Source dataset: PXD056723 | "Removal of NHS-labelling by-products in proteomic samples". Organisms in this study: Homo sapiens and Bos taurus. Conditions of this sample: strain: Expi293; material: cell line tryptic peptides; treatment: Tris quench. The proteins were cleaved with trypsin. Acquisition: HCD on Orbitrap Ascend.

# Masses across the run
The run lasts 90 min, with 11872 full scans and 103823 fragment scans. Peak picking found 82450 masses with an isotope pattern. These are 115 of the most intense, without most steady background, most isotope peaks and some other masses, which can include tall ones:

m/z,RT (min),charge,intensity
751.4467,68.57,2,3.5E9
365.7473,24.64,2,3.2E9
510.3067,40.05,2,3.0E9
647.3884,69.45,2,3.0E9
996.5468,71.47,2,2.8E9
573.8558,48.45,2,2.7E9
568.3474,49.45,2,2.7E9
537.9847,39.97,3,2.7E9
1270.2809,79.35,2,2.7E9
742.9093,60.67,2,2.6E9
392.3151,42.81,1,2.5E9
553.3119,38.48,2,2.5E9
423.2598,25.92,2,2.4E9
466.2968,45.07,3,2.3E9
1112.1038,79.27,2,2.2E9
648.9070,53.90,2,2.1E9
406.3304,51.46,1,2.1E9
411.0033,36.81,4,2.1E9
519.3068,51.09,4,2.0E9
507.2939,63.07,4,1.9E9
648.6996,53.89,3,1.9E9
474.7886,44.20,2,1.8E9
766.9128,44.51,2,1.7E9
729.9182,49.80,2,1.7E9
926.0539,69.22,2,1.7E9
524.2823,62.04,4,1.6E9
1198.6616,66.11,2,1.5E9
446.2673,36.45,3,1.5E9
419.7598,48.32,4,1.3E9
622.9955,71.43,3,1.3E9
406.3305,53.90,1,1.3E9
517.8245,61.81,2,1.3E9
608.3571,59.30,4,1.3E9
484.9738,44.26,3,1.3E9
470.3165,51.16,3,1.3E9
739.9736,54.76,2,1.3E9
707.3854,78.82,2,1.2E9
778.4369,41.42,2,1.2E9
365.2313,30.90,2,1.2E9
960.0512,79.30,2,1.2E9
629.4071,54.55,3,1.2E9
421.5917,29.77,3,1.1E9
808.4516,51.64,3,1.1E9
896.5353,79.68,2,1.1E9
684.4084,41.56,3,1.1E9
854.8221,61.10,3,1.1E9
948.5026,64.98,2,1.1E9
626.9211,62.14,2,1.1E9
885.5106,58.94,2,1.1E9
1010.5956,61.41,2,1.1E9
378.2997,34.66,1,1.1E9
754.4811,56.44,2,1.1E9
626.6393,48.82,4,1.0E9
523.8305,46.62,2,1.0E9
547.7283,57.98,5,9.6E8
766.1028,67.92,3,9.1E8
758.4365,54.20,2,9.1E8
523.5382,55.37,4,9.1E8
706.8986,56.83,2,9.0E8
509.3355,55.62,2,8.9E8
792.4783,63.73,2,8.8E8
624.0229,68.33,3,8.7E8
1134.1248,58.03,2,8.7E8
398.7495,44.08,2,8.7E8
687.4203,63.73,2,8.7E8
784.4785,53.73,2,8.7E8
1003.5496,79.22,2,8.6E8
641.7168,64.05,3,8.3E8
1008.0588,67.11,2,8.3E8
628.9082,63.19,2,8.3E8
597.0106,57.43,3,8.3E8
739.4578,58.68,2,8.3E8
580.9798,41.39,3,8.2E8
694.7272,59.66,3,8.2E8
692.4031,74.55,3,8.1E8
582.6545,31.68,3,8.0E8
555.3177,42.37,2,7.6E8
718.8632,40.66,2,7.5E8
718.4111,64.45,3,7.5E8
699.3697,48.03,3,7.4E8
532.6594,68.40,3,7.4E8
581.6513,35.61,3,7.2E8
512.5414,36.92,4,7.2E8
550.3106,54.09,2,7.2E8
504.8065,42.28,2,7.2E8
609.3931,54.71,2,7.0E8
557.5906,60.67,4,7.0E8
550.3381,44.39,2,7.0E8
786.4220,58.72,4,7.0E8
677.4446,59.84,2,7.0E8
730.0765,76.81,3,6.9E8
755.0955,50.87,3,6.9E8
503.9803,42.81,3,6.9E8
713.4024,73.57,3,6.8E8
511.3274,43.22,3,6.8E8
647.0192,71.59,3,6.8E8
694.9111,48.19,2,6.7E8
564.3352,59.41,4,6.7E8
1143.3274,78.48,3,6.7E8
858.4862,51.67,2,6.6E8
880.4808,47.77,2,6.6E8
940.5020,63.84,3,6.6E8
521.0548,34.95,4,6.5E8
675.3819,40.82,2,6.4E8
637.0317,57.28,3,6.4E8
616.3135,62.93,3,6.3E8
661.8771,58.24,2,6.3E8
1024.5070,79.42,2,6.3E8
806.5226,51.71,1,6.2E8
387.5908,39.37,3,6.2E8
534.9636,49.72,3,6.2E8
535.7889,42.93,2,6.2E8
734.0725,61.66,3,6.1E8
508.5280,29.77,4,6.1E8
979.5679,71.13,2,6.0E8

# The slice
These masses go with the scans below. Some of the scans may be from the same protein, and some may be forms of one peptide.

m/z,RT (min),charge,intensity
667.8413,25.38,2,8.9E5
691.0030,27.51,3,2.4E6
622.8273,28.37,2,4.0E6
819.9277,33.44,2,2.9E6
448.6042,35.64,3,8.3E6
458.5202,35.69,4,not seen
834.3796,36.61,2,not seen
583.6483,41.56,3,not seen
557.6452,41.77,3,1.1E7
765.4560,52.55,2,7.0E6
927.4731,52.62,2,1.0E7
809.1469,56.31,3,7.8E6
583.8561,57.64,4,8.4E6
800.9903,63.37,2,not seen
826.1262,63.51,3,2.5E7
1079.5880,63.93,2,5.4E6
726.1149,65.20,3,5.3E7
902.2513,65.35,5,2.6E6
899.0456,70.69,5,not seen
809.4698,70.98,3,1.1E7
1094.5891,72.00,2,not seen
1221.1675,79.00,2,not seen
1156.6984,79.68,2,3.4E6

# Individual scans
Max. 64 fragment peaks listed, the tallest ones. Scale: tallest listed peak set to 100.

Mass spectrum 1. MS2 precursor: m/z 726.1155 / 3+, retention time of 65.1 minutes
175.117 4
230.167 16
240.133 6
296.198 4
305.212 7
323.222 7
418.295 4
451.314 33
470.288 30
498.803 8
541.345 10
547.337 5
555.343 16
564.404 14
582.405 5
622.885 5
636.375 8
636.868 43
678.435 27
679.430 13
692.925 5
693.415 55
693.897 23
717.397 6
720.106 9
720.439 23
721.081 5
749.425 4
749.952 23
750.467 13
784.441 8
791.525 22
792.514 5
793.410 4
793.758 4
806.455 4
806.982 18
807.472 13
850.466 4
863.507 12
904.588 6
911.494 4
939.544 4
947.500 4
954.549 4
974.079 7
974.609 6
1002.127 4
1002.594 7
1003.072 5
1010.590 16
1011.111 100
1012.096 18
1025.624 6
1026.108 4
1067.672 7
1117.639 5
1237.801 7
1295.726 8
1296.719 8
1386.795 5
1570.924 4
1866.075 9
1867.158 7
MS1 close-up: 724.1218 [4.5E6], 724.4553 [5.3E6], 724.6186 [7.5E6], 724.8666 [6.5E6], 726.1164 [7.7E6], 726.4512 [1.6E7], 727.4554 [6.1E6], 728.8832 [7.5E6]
Explained peaks:
* 305.21 = intact tag
* 451.31 = y_1
* 470.29 = b_3++
* 498.80 = b_4++
* 555.34 = b_5++
* 564.40 = y_2
* 636.87 = b_6++
* 678.44 = y_3
* 693.42 = b_7++
* 720.11 = p-H2O+++
* 720.44 = y_10++
* 749.95 = b_8++
* 791.53 = y_4
* 806.98 = b_9++
* 863.51 = b_10++
* 1067.67 = y_6
* 1237.80 = y_8
First choice: [+304.2071]-K[+304.2071]SDGIYIINLK[+304.2071]
Reliability: 99%

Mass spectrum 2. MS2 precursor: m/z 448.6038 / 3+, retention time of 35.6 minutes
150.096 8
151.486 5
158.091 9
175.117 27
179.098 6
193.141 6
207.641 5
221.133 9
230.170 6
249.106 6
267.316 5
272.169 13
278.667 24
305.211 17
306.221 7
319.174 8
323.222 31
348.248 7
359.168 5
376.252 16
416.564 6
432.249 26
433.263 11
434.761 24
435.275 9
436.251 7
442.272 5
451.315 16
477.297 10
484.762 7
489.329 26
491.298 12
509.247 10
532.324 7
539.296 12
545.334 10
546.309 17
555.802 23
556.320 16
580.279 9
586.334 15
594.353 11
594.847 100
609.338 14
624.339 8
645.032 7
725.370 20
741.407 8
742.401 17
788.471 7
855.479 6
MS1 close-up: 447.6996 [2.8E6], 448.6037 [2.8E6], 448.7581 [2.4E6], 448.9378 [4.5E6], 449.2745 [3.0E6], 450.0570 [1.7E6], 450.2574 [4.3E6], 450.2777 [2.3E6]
Explained peaks:
* 158.09 = y_1-NH3
* 175.12 = y_1
* 272.17 = y_2
* 278.67 = y_4++
* 305.21 = intact tag
* 348.25 = a_1
* 376.25 = b_1
* 489.33 = b_2
* 539.30 = y_4-NH3
* 556.32 = y_4
* 725.37 = y_6-NH3
* 742.40 = y_6
* 788.47 = b_5
* 855.48 = y_7
First choice: [+304.2071]-AILGEQRPR
Reliability: 99%

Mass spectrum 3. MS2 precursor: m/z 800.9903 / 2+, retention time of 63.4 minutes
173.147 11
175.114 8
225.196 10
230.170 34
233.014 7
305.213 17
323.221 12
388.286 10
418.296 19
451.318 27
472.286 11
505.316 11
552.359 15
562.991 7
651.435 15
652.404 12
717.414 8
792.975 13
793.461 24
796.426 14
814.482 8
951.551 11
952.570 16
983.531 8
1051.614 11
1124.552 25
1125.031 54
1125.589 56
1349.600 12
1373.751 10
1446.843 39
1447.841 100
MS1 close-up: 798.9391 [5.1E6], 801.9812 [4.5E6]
Explained peaks: no assignments
First choice: unidentified

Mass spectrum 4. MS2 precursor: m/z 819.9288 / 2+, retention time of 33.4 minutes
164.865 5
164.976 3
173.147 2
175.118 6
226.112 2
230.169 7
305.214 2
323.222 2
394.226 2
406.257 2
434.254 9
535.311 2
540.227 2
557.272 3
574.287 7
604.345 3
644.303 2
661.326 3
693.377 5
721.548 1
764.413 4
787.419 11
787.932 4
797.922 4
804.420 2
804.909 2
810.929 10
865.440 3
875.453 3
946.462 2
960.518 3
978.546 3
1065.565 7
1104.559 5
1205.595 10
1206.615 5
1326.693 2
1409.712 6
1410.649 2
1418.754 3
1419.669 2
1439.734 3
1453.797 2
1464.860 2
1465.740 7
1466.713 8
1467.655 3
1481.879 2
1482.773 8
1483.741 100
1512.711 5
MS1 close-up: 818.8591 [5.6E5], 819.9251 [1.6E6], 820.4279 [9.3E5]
Explained peaks:
* 175.12 = y_1
* 305.21 = intact tag
* 406.26 = a_1
* 434.25 = b_1
* 535.31 = b_2
* 557.27 = y_6-NH3
* 574.29 = y_6
* 644.30 = y_7-NH3
* 661.33 = y_7
* 693.38 = b_4
* 764.41 = b_5
* 810.93 = p-H2O++
* 875.45 = y_9
* 960.52 = b_7-H2O
* 978.55 = b_7
* 1065.57 = b_8
* 1104.56 = y_12
* 1205.60 = y_13
First choice: [+304.2071]-ETSAATLSPGASSR
Reliability: 99%

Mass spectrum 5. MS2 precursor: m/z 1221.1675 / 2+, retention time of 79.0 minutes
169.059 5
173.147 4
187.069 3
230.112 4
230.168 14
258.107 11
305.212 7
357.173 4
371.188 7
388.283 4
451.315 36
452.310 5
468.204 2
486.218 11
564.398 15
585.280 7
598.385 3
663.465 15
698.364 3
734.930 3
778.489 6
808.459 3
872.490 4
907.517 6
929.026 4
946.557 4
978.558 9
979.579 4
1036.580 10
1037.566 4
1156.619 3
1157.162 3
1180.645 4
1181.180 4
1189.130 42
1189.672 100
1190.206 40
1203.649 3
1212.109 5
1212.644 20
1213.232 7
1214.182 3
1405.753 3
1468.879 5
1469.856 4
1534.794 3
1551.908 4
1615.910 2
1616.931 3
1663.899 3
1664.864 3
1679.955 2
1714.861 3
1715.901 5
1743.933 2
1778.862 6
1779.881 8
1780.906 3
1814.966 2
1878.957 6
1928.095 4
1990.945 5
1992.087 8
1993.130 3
Explained peaks:
* 169.06 = b_2-H2O
* 187.07 = b_2
* 230.11 = a_3
* 258.11 = b_3
* 305.21 = intact tag
* 357.17 = int(GALD)
* 371.19 = b_4
* 451.32 = y_1
* 468.20 = b_5-H2O
* 486.22 = b_5
* 564.40 = y_2
* 585.28 = b_6
* 663.47 = y_3
* 698.36 = b_7
* 778.49 = y_4
* 808.46 = y_8++
* 872.49 = y_9++
* 929.03 = y_10++
* 946.56 = y_11-CH4SO++
* 978.56 = y_11++
* 1036.58 = y_6
* 1212.64 = p-NH3++
* 1405.75 = b_10
* 1468.88 = y_7
* 1534.79 = b_11
* 1551.91 = y_8-CH4SO
* 1615.91 = y_8
* 1679.96 = y_9-CH4SO
* 1714.86 = b_13-CH4SO
* 1778.86 = b_13
First choice: [+42.0106]-SGALDVLQM[+15.9949]K[+304.2071]EEDVLK[+304.2071]
Reliability: 99%

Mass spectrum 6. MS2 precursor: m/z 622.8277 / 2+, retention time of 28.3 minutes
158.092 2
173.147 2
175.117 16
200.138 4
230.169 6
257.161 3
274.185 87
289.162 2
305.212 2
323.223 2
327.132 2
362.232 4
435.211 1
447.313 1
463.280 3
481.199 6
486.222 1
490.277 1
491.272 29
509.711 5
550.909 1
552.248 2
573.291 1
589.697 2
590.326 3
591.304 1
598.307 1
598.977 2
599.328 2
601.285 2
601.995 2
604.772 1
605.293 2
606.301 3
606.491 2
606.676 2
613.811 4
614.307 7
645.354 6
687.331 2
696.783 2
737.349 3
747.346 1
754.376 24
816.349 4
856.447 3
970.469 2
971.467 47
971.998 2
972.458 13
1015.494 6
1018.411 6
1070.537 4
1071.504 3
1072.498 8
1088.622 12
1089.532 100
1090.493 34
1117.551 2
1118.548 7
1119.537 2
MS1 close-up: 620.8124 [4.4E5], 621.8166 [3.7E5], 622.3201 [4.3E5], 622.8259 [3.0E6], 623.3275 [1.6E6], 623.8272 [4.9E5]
Explained peaks:
* 158.09 = y_1-NH3
* 175.12 = y_1
* 257.16 = y_2-NH3
* 274.19 = y_2
* 305.21 = intact tag
* 362.23 = b_1
* 463.28 = a_2
* 481.20 = int(PGPND)
* 486.22 = y_4-NH3
* 491.27 = b_2
* 614.31 = p-NH3++
* 645.35 = b_4
* 737.35 = y_7-NH3
* 754.38 = y_7
* 856.45 = b_6
* 971.47 = b_7
* 1070.54 = b_8
First choice: [+304.2071]-GEPGPNDVR
Reliability: 99%

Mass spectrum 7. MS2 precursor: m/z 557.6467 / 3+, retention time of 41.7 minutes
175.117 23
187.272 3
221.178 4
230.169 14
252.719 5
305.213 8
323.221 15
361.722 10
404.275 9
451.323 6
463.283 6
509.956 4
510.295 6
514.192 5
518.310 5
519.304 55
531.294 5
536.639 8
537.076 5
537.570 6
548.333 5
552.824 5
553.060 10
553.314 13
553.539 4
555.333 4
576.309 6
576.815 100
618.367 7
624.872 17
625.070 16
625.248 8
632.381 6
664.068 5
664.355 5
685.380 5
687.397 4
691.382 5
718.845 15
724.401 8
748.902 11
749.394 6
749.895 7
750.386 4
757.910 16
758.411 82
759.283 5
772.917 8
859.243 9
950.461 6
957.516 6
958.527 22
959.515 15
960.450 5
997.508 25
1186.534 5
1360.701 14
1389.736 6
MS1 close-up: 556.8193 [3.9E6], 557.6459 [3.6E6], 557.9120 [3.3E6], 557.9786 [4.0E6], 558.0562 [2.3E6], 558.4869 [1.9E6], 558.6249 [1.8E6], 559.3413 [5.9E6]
Explained peaks:
* 175.12 = y_1
* 305.21 = intact tag
* 361.72 = y_3++
* 404.28 = b_1
* 519.30 = b_2
* 576.82 = y_7++
* 687.40 = b_4
* 691.38 = b_7++
* 748.90 = b_8++
First choice: [+304.2071]-VDPAFDK[+304.2071]DR
Reliability: 90%

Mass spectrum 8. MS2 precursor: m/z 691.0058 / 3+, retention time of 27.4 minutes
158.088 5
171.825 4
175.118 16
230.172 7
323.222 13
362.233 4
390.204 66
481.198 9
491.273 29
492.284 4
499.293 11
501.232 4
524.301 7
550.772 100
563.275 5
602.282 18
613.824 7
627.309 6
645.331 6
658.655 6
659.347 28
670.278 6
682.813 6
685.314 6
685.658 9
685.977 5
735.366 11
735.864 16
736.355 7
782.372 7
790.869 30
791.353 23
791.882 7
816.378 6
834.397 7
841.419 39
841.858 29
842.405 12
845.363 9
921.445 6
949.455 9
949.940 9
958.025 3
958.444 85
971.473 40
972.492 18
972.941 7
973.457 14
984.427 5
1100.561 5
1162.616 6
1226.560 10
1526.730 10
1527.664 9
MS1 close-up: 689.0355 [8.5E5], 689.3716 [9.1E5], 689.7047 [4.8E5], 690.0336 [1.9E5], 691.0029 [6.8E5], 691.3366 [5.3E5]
Relative to scan 6, the neutral mass is about 826.35 Da heavier. The peaks in common include scan 6's b_1, b_2, b_7 and y_1. Shifted by that mass: scan 6's y_2 to 1100.56 (y_11 here).
Explained peaks:
* 175.12 = y_1
* 362.23 = b_1
* 390.20 = y_4
* 481.20 = int(PGPND)
* 491.27 = b_2
* 501.23 = y_10++
* 550.77 = y_11++
* 602.28 = y_6
* 613.82 = b_9++
* 735.37 = b_12++
* 735.86 = b_12++ iso1
* 782.37 = y_16-NH3++
* 790.87 = y_16++
* 841.42 = b_14++
* 845.36 = y_9
* 971.47 = b_7
* 984.43 = y_10-NH3
* 1100.56 = y_11
First choice: [+304.2071]-GEPGPNDVRGGEPDGSAR
Reliability: 90%

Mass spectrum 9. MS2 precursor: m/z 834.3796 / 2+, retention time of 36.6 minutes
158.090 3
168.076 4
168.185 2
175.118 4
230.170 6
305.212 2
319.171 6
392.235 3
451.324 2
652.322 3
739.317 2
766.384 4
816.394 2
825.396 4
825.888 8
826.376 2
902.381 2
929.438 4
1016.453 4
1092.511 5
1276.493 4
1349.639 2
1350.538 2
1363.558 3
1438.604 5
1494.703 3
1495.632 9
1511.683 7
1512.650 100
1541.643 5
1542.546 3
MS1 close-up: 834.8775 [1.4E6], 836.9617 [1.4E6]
Explained peaks:
* 158.09 = y_1-NH3
* 175.12 = y_1
* 305.21 = intact tag
* 319.17 = y_3
* 652.32 = b_3
* 766.38 = b_4
* 825.40 = p-H2O++
* 825.89 = p-NH3++
* 929.44 = b_5
* 1016.45 = y_8
* 1092.51 = b_6
First choice: [+304.2071]-SMENYYQESGR
Reliability: 99%

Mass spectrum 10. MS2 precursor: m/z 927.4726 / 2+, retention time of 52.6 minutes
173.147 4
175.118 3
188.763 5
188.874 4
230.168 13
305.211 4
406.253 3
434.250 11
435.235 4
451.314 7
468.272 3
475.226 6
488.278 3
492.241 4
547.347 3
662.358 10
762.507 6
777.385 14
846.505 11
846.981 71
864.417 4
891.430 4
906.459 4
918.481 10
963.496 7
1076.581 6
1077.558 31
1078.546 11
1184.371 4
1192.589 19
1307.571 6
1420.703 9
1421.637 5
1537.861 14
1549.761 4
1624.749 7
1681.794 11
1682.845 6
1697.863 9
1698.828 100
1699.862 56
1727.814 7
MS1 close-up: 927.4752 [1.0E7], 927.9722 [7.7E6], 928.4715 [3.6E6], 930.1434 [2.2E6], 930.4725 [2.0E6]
Explained peaks:
* 175.12 = y_1
* 305.21 = intact tag
* 406.25 = a_1
* 434.25 = b_1
* 435.24 = y_3
* 475.23 = y_4-NH3
* 547.35 = b_2
* 662.36 = b_3
* 777.39 = b_4
* 864.42 = b_5
* 918.48 = p-H2O++
* 963.50 = b_6
* 1076.58 = b_7
* 1077.56 = y_10
* 1192.59 = y_11
* 1420.70 = y_13
First choice: [+304.2071]-EIDDSVLGQTGPYR
Reliability: 99%

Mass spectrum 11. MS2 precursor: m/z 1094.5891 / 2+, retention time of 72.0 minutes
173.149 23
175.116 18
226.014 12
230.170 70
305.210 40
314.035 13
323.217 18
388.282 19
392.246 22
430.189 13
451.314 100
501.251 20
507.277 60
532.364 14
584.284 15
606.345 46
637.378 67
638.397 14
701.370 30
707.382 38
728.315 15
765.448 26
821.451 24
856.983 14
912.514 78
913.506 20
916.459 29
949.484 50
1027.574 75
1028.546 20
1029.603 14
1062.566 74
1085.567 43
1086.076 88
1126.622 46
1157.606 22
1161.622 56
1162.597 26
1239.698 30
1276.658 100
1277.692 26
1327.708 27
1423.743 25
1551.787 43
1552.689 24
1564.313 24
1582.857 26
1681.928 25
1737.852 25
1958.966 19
Explained peaks:
* 305.21 = intact tag
* 392.25 = b_1
* 430.19 = int(DVTN)
* 451.31 = y_1
* 507.28 = b_2
* 606.35 = b_3
* 707.38 = b_4
* 765.45 = y_3
* 912.51 = y_4
* 949.48 = b_6
* 1062.57 = b_7
* 1085.57 = p-H2O++
* 1086.08 = p-NH3++
* 1126.62 = y_6
* 1161.62 = b_8
* 1239.70 = y_7
* 1276.66 = b_9
* 1423.74 = b_10
* 1551.79 = b_11
* 1582.86 = y_10
* 1681.93 = y_11
* 1737.85 = b_12
First choice: [+304.2071]-SDVTNQLVDFQWK[+304.2071]
Reliability: 99%

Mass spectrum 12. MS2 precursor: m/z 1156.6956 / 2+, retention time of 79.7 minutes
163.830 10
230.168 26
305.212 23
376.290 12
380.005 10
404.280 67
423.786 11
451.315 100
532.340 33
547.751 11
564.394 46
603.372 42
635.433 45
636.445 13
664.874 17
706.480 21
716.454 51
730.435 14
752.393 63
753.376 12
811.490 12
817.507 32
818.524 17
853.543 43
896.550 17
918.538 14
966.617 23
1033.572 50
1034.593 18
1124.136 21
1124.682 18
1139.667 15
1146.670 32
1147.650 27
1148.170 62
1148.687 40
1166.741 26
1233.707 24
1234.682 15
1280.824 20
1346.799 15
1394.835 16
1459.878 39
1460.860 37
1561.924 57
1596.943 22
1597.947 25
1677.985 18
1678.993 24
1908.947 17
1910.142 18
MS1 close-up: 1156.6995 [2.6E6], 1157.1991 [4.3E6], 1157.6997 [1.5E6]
Explained peaks:
* 305.21 = intact tag
* 376.29 = a_1
* 404.28 = b_1
* 451.32 = y_1
* 532.34 = b_2
* 564.39 = y_2
* 603.37 = b_3
* 635.43 = y_3
* 706.48 = y_4
* 716.45 = b_4
* 817.51 = b_5
* 853.54 = y_5
* 918.54 = b_6
* 966.62 = y_6
* 1033.57 = b_7
* 1146.67 = b_8
* 1148.17 = p-NH3++
* 1166.74 = y_8
* 1233.71 = b_9
* 1346.80 = b_10
* 1394.84 = y_10
* 1459.88 = b_11
* 1596.94 = y_12
* 1597.95 = y_12 iso1
* 1677.99 = b_13
* 1678.99 = b_13 iso1
First choice: [+304.2071]-VQALTTDISLIFAALK[+304.2071]
Reliability: 99%

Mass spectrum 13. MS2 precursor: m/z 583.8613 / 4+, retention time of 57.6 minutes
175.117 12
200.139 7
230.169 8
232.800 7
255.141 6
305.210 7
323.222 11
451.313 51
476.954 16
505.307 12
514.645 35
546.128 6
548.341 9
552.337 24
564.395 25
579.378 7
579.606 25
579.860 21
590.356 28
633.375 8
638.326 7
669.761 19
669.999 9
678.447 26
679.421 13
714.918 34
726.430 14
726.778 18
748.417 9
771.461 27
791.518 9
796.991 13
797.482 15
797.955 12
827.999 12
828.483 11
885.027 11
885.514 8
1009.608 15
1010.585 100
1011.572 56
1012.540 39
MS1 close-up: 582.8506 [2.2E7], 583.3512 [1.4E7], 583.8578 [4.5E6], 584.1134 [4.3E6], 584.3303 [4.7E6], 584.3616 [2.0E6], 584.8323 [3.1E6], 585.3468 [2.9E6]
Compared with scan 1, the neutral mass is about 156.09 Da heavier. The peaks in common include scan 1's y_1, y_2, y_3 and y_4. Moved by the same mass, divided by the ion's charge: scan 1's b_3++ to 548.34 (b_4++ here), b_6++ to 714.92 (b_7++ here), b_7++ to 771.46 (b_8++ here), b_8++ to 828.00 (b_9++ here), b_9++ to 885.03 (b_10++ here).
Explained peaks:
* 305.21 = intact tag
* 451.31 = y_1
* 476.95 = b_7+++
* 514.65 = b_8+++
* 548.34 = b_4++
* 552.34 = b_9+++
* 564.40 = y_2
* 579.61 = p-NH3++++
* 579.86 = p-NH3++++ iso1
* 590.36 = b_10+++
* 678.45 = y_3
* 714.92 = b_7++
* 771.46 = b_8++
* 791.52 = y_4
* 828.00 = b_9++
* 885.03 = b_10++
First choice: [+304.2071]-RK[+304.2071]SDGIYIINLK[+304.2071]
Reliability: 98%

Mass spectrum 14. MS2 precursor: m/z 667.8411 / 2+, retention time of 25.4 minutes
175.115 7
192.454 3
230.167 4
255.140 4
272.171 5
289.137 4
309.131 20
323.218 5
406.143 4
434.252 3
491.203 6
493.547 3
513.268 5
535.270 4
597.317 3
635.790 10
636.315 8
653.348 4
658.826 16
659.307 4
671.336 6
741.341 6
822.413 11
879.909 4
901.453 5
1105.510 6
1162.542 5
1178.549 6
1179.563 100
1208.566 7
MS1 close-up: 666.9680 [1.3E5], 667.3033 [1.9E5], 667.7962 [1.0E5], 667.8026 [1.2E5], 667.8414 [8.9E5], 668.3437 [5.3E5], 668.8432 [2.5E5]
Explained peaks:
* 175.12 = y_1
* 255.14 = y_2-NH3
* 272.17 = y_2
* 434.25 = b_1
* 513.27 = y_5
* 653.35 = y_7-H2O
* 658.83 = p-H2O++
* 671.34 = y_7
* 822.41 = b_5
* 901.45 = y_9
First choice: [+304.2071]-ETESAPGSPR
Reliability: 90%

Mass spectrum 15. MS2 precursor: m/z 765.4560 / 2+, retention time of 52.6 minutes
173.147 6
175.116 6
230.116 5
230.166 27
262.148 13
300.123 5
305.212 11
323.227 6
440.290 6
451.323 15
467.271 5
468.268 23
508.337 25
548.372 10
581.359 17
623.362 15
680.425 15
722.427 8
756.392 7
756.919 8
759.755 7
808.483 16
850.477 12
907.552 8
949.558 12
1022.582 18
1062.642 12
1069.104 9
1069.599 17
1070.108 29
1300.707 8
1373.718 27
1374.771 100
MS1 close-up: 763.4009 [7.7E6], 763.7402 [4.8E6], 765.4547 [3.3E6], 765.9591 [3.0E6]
Explained peaks:
* 305.21 = intact tag
* 451.32 = y_1
* 468.27 = b_1
* 508.34 = y_2
* 581.36 = b_2
* 623.36 = y_3
* 680.43 = b_3
* 722.43 = y_4
* 808.48 = b_4
* 907.55 = b_5
* 949.56 = y_6
* 1022.58 = b_6
* 1062.64 = y_7
First choice: [+304.2071]-YIVQVDGK[+304.2071]
Reliability: 99%

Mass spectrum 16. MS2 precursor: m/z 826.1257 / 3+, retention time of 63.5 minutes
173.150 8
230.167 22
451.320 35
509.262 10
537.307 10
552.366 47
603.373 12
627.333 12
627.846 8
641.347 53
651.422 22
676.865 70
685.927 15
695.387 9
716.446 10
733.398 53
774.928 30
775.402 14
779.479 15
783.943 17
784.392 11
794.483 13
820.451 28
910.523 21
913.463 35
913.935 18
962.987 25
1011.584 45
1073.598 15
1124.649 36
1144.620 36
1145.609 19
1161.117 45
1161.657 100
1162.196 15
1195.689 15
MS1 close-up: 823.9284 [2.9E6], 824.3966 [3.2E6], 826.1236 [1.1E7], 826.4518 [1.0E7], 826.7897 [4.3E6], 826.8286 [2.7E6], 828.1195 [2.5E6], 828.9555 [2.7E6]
Explained peaks:
* 451.32 = y_1
* 552.37 = y_2
* 603.37 = b_3
* 641.35 = b_9++
* 651.42 = y_3
* 676.87 = b_10++
* 716.45 = b_4
* 733.40 = b_11++
* 774.93 = b_12-H2O++
* 775.40 = b_12-NH3++
* 779.48 = y_4
* 783.94 = b_12++
* 820.45 = p-NH3+++
* 910.52 = y_5
* 913.46 = b_14++
* 1011.58 = y_6
* 1073.60 = b_7
* 1124.65 = y_7
* 1144.62 = b_8
* 1195.69 = y_8
First choice: [+304.2071]-ANLLNNEAHAITMQVTK[+304.2071]
Reliability: 99%

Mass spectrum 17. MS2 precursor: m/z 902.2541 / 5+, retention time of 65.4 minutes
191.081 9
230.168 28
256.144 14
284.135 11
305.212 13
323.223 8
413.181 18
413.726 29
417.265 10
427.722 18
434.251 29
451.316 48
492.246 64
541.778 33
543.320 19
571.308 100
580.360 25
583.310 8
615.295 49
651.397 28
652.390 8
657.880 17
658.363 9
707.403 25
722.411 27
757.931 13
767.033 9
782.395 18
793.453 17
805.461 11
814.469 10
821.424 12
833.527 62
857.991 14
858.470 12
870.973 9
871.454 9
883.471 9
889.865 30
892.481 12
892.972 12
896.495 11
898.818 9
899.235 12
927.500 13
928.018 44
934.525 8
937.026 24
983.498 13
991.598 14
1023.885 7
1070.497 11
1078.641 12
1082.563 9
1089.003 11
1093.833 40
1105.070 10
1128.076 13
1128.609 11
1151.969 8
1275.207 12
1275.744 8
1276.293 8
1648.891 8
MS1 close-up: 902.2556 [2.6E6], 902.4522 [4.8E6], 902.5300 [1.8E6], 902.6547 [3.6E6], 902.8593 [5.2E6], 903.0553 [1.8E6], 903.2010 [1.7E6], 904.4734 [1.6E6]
Explained peaks:
* 305.21 = intact tag
* 413.18 = int(PWE)
* 427.72 = b_4++
* 434.25 = b_1
* 451.32 = y_1
* 492.25 = b_5++
* 541.78 = b_6++
* 543.32 = a_2
* 571.31 = b_2
* 580.36 = y_2
* 615.30 = b_7++
* 651.40 = y_3
* 767.03 = b_15+++
* 793.45 = y_5
* 870.97 = y_10++
* 927.50 = y_11++
* 983.50 = b_5
* 1082.56 = b_6
* 1105.07 = y_14++
First choice: [+304.2071]-EHPWEVM[+15.9949]PDLYFYRDPEEIEK[+304.2071]EEQAAAEK[+304.2071]
Reliability: 90%

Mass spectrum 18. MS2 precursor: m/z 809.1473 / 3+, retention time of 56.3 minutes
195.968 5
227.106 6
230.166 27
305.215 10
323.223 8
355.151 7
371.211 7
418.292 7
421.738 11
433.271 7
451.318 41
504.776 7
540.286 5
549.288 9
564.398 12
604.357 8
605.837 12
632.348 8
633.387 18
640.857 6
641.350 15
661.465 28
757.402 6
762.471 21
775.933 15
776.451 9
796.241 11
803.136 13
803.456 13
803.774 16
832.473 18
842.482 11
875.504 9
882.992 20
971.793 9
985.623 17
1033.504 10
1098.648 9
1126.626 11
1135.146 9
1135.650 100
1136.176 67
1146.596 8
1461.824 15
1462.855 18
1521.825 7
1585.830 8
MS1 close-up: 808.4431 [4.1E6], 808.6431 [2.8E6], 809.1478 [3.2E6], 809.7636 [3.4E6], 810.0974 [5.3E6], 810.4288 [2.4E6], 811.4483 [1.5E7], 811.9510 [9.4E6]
Explained peaks:
* 305.22 = intact tag
* 433.27 = b_1
* 451.32 = y_1
* 564.40 = y_2
* 775.93 = b_8++
* 803.14 = p-H2O+++
* 832.47 = b_9++
* 882.99 = b_10++
First choice: [+304.2071]-QAEELNEK[+304.2071]LTPLK[+304.2071]
Reliability: 99%

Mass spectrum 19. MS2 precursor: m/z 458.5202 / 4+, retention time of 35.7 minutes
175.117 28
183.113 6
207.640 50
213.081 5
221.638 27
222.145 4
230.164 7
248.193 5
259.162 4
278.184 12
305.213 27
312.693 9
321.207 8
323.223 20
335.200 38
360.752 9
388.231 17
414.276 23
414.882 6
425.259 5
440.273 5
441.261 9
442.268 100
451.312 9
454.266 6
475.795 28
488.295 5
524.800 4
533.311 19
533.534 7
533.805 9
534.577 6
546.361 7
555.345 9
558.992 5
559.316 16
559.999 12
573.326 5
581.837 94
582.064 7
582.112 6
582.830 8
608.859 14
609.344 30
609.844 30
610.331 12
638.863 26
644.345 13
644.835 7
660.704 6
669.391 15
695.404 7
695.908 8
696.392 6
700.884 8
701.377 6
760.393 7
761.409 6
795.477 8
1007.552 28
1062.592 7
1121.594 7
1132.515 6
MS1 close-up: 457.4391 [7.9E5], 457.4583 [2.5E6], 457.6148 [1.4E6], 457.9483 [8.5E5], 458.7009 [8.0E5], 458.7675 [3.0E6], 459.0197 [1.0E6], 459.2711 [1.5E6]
Explained peaks:
* 175.12 = y_1
* 221.64 = b_1++
* 278.18 = b_2++
* 305.21 = intact tag
* 335.20 = b_3++
* 360.75 = y_3++
* 388.23 = y_7+++
* 414.28 = a_1
* 442.27 = b_1
* 454.27 = p-NH3++++
* 475.80 = y_5++
* 524.80 = y_6-NH3++
* 533.31 = y_6++
* 555.35 = b_2
* 573.33 = y_7-NH3++
* 581.84 = y_7++
* 638.86 = y_8++
* 669.39 = b_3
* 695.40 = y_9++
* 695.91 = y_9++ iso1
First choice: [+304.2071]-HLNPDTELK[+304.2071]R
Reliability: 99%

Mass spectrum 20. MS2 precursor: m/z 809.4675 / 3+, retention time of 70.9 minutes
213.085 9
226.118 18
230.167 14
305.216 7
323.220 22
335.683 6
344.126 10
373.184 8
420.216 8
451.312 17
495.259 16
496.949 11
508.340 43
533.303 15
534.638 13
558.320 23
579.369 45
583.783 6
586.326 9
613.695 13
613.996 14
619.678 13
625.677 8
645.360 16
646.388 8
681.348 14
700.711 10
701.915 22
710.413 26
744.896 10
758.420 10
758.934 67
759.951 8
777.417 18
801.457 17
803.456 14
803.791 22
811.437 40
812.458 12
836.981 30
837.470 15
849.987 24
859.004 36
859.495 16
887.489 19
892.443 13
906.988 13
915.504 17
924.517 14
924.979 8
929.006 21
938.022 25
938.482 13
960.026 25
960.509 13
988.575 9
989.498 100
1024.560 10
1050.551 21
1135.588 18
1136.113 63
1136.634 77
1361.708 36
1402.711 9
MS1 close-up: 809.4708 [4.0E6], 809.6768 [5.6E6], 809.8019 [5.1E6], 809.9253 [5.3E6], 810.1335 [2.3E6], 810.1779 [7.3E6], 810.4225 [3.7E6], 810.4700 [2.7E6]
Explained peaks:
* 451.31 = y_1
* 508.34 = y_2
* 579.37 = y_3
* 586.33 = b_7-NH3++
* 645.36 = b_8++
* 701.92 = b_9++
* 710.41 = y_4
* 758.93 = b_10++
* 803.46 = p-H2O+++
* 803.79 = p-NH3+++
* 849.99 = b_12-H2O++
* 859.00 = b_12++
* 915.50 = b_13-H2O++
* 924.52 = b_13++
* 960.03 = b_14++
* 1024.56 = y_7
First choice: [+304.2071]-FRPLQLETINVTMAGK[+304.2071]
Reliability: 90%

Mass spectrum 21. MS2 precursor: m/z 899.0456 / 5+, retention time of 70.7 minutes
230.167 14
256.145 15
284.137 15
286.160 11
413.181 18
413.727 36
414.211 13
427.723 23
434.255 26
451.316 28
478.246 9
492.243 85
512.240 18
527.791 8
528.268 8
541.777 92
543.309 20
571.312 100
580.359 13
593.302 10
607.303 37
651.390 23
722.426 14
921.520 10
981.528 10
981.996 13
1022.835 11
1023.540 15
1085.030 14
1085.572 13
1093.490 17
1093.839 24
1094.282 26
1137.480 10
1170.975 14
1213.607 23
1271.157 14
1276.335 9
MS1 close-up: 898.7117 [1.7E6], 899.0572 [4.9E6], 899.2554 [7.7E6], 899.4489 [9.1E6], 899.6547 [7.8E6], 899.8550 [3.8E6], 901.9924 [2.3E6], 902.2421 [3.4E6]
Relative to scan 17, this peptide measures about 16.04 Da lighter. The peaks in common include that scan's b_1, b_2, b_4++, b_5++, b_6++, y_1, y_2 and y_3.
Explained peaks:
* 256.15 = int(PW-CO)
* 284.14 = int(PW)
* 286.16 = b_2++
* 413.18 = int(PWE)
* 427.72 = b_4++
* 434.26 = b_1
* 451.32 = y_1
* 492.24 = b_5++
* 541.78 = b_6++
* 543.31 = a_2
* 571.31 = b_2
* 580.36 = y_2
* 607.30 = b_7++
* 651.39 = y_3
* 722.43 = y_4
* 921.52 = y_6
* 1213.61 = b_7
First choice: [+304.2071]-EHPWEVMPDLYFYRDPEEIEK[+304.2071]EEQAAAEK[+304.2071]
Reliability: 90%

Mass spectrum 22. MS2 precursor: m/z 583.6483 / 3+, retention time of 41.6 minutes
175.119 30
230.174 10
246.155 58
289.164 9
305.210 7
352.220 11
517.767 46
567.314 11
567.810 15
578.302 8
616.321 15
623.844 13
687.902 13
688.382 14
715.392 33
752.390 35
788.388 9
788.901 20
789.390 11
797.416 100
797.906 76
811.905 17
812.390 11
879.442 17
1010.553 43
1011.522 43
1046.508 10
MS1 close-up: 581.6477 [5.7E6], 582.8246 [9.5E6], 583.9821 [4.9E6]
Explained peaks:
* 175.12 = y_1
* 246.16 = y_2
* 305.21 = intact tag
* 352.22 = b_3++
* 517.77 = b_6++
* 567.31 = b_7++
* 623.84 = b_8++
* 715.39 = y_6
* 752.39 = b_10++
* 1046.51 = y_9
First choice: [+304.2071]-RLEESDVLQEAR
Reliability: 99%

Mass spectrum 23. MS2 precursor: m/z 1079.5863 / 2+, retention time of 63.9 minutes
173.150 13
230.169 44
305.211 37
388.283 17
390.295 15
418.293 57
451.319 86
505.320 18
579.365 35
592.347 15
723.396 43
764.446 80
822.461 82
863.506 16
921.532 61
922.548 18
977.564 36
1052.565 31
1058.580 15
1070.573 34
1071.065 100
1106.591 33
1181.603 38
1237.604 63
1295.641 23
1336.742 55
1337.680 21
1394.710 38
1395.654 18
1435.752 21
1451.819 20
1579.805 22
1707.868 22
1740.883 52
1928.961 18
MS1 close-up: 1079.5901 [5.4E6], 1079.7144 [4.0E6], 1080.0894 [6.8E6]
Explained peaks:
* 305.21 = intact tag
* 390.30 = a_1
* 418.29 = b_1
* 451.32 = y_1
* 505.32 = b_2
* 579.37 = y_2
* 592.35 = b_3
* 723.40 = b_4
* 764.45 = y_4
* 822.46 = b_5
* 863.51 = y_5
* 921.53 = b_6
* 977.56 = y_6
* 1052.57 = b_7
* 1070.57 = p-H2O++
* 1071.07 = p-NH3++
* 1106.59 = y_7
* 1181.60 = b_8
* 1295.64 = b_9
* 1336.74 = y_9
* 1394.71 = b_10
* 1435.75 = y_10
* 1579.81 = b_12
* 1707.87 = b_13
* 1740.88 = y_13
First choice: [+304.2071]-ISSMVVMENVGQQK[+304.2071]
Reliability: 99%

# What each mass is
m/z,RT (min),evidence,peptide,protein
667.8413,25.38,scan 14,[+304.2071]-ETESAPGSPR,LARP1
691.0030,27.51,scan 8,[+304.2071]-GEPGPNDVRGGEPDGSAR,LARP1
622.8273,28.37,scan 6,[+304.2071]-GEPGPNDVR,LARP1
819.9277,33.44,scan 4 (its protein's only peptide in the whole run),[+304.2071]-ETSAATLSPGASSR,TEX264 (rests on one peptide)
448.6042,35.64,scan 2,[+304.2071]-AILGEQRPR,TCF25
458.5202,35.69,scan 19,[+304.2071]-HLNPDTELK[+304.2071]R,TCF25
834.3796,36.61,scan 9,[+304.2071]-SMENYYQESGR,RECQL
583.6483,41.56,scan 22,[+304.2071]-RLEESDVLQEAR,TIMM44
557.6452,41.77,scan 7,[+304.2071]-VDPAFDK[+304.2071]DR,TIMM44
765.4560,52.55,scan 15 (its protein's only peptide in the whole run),[+304.2071]-YIVQVDGK[+304.2071],MTCH1 (rests on one peptide)
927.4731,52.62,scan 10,[+304.2071]-EIDDSVLGQTGPYR,TIMM44
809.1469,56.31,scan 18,[+304.2071]-QAEELNEK[+304.2071]LTPLK[+304.2071],RECQL
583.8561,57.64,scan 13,[+304.2071]-RK[+304.2071]SDGIYIINLK[+304.2071],RPSA (or a close relative)
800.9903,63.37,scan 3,unknown,-
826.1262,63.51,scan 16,[+304.2071]-ANLLNNEAHAITMQVTK[+304.2071],RECQL
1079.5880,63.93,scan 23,[+304.2071]-ISSMVVMENVGQQK[+304.2071],RECQL
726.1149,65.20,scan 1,[+304.2071]-K[+304.2071]SDGIYIINLK[+304.2071],RPSA (or a close relative)
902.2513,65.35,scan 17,[+304.2071]-EHPWEVM[+15.9949]PDLYFYRDPEEIEK[+304.2071]EEQAAAEK[+304.2071],RPSA (or a close relative)
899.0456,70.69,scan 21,[+304.2071]-EHPWEVMPDLYFYRDPEEIEK[+304.2071]EEQAAAEK[+304.2071],RPSA (or a close relative)
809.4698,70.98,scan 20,[+304.2071]-FRPLQLETINVTMAGK[+304.2071],RECQL
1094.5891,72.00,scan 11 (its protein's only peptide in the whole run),[+304.2071]-SDVTNQLVDFQWK[+304.2071],COMMD6 (rests on one peptide)
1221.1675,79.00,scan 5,[+42.0106]-SGALDVLQM[+15.9949]K[+304.2071]EEDVLK[+304.2071],RPSA (or a close relative)
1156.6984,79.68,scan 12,[+304.2071]-VQALTTDISLIFAALK[+304.2071],LARP1

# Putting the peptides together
- Scans 1, 5, 13, 17 and 21: 4 peptides of Small ribosomal subunit protein uS2 (RPSA, P08865). These scans cover residues 2-17, 41-52 and 192-220 of its 295 residues. Each could also come from a close relative.
- Scans 2 and 19: 2 peptides of Ribosome quality control complex subunit TCF25 (TCF25, Q9BQ70). These scans cover residues 184-193 and 199-207 of its 676 residues.
- Scans 6, 8, 12 and 14: 4 peptides of La-related protein 1 (LARP1, Q6PKG0). These scans cover residues 37-54, 447-462 and 514-523 of its 1096 residues.
- Scans 7, 10 and 22: 3 peptides of Mitochondrial import inner membrane translocase subunit TIM44 (TIMM44, O43615). These scans cover residues 90-101, 189-202 and 306-314 of its 452 residues.
- Scans 9, 16, 18, 20 and 23: 5 peptides of ATP-dependent DNA helicase Q1 (RECQL, P46063). These scans cover residues 92-107, 394-404, 426-439, 502-514 and 576-592 of its 649 residues.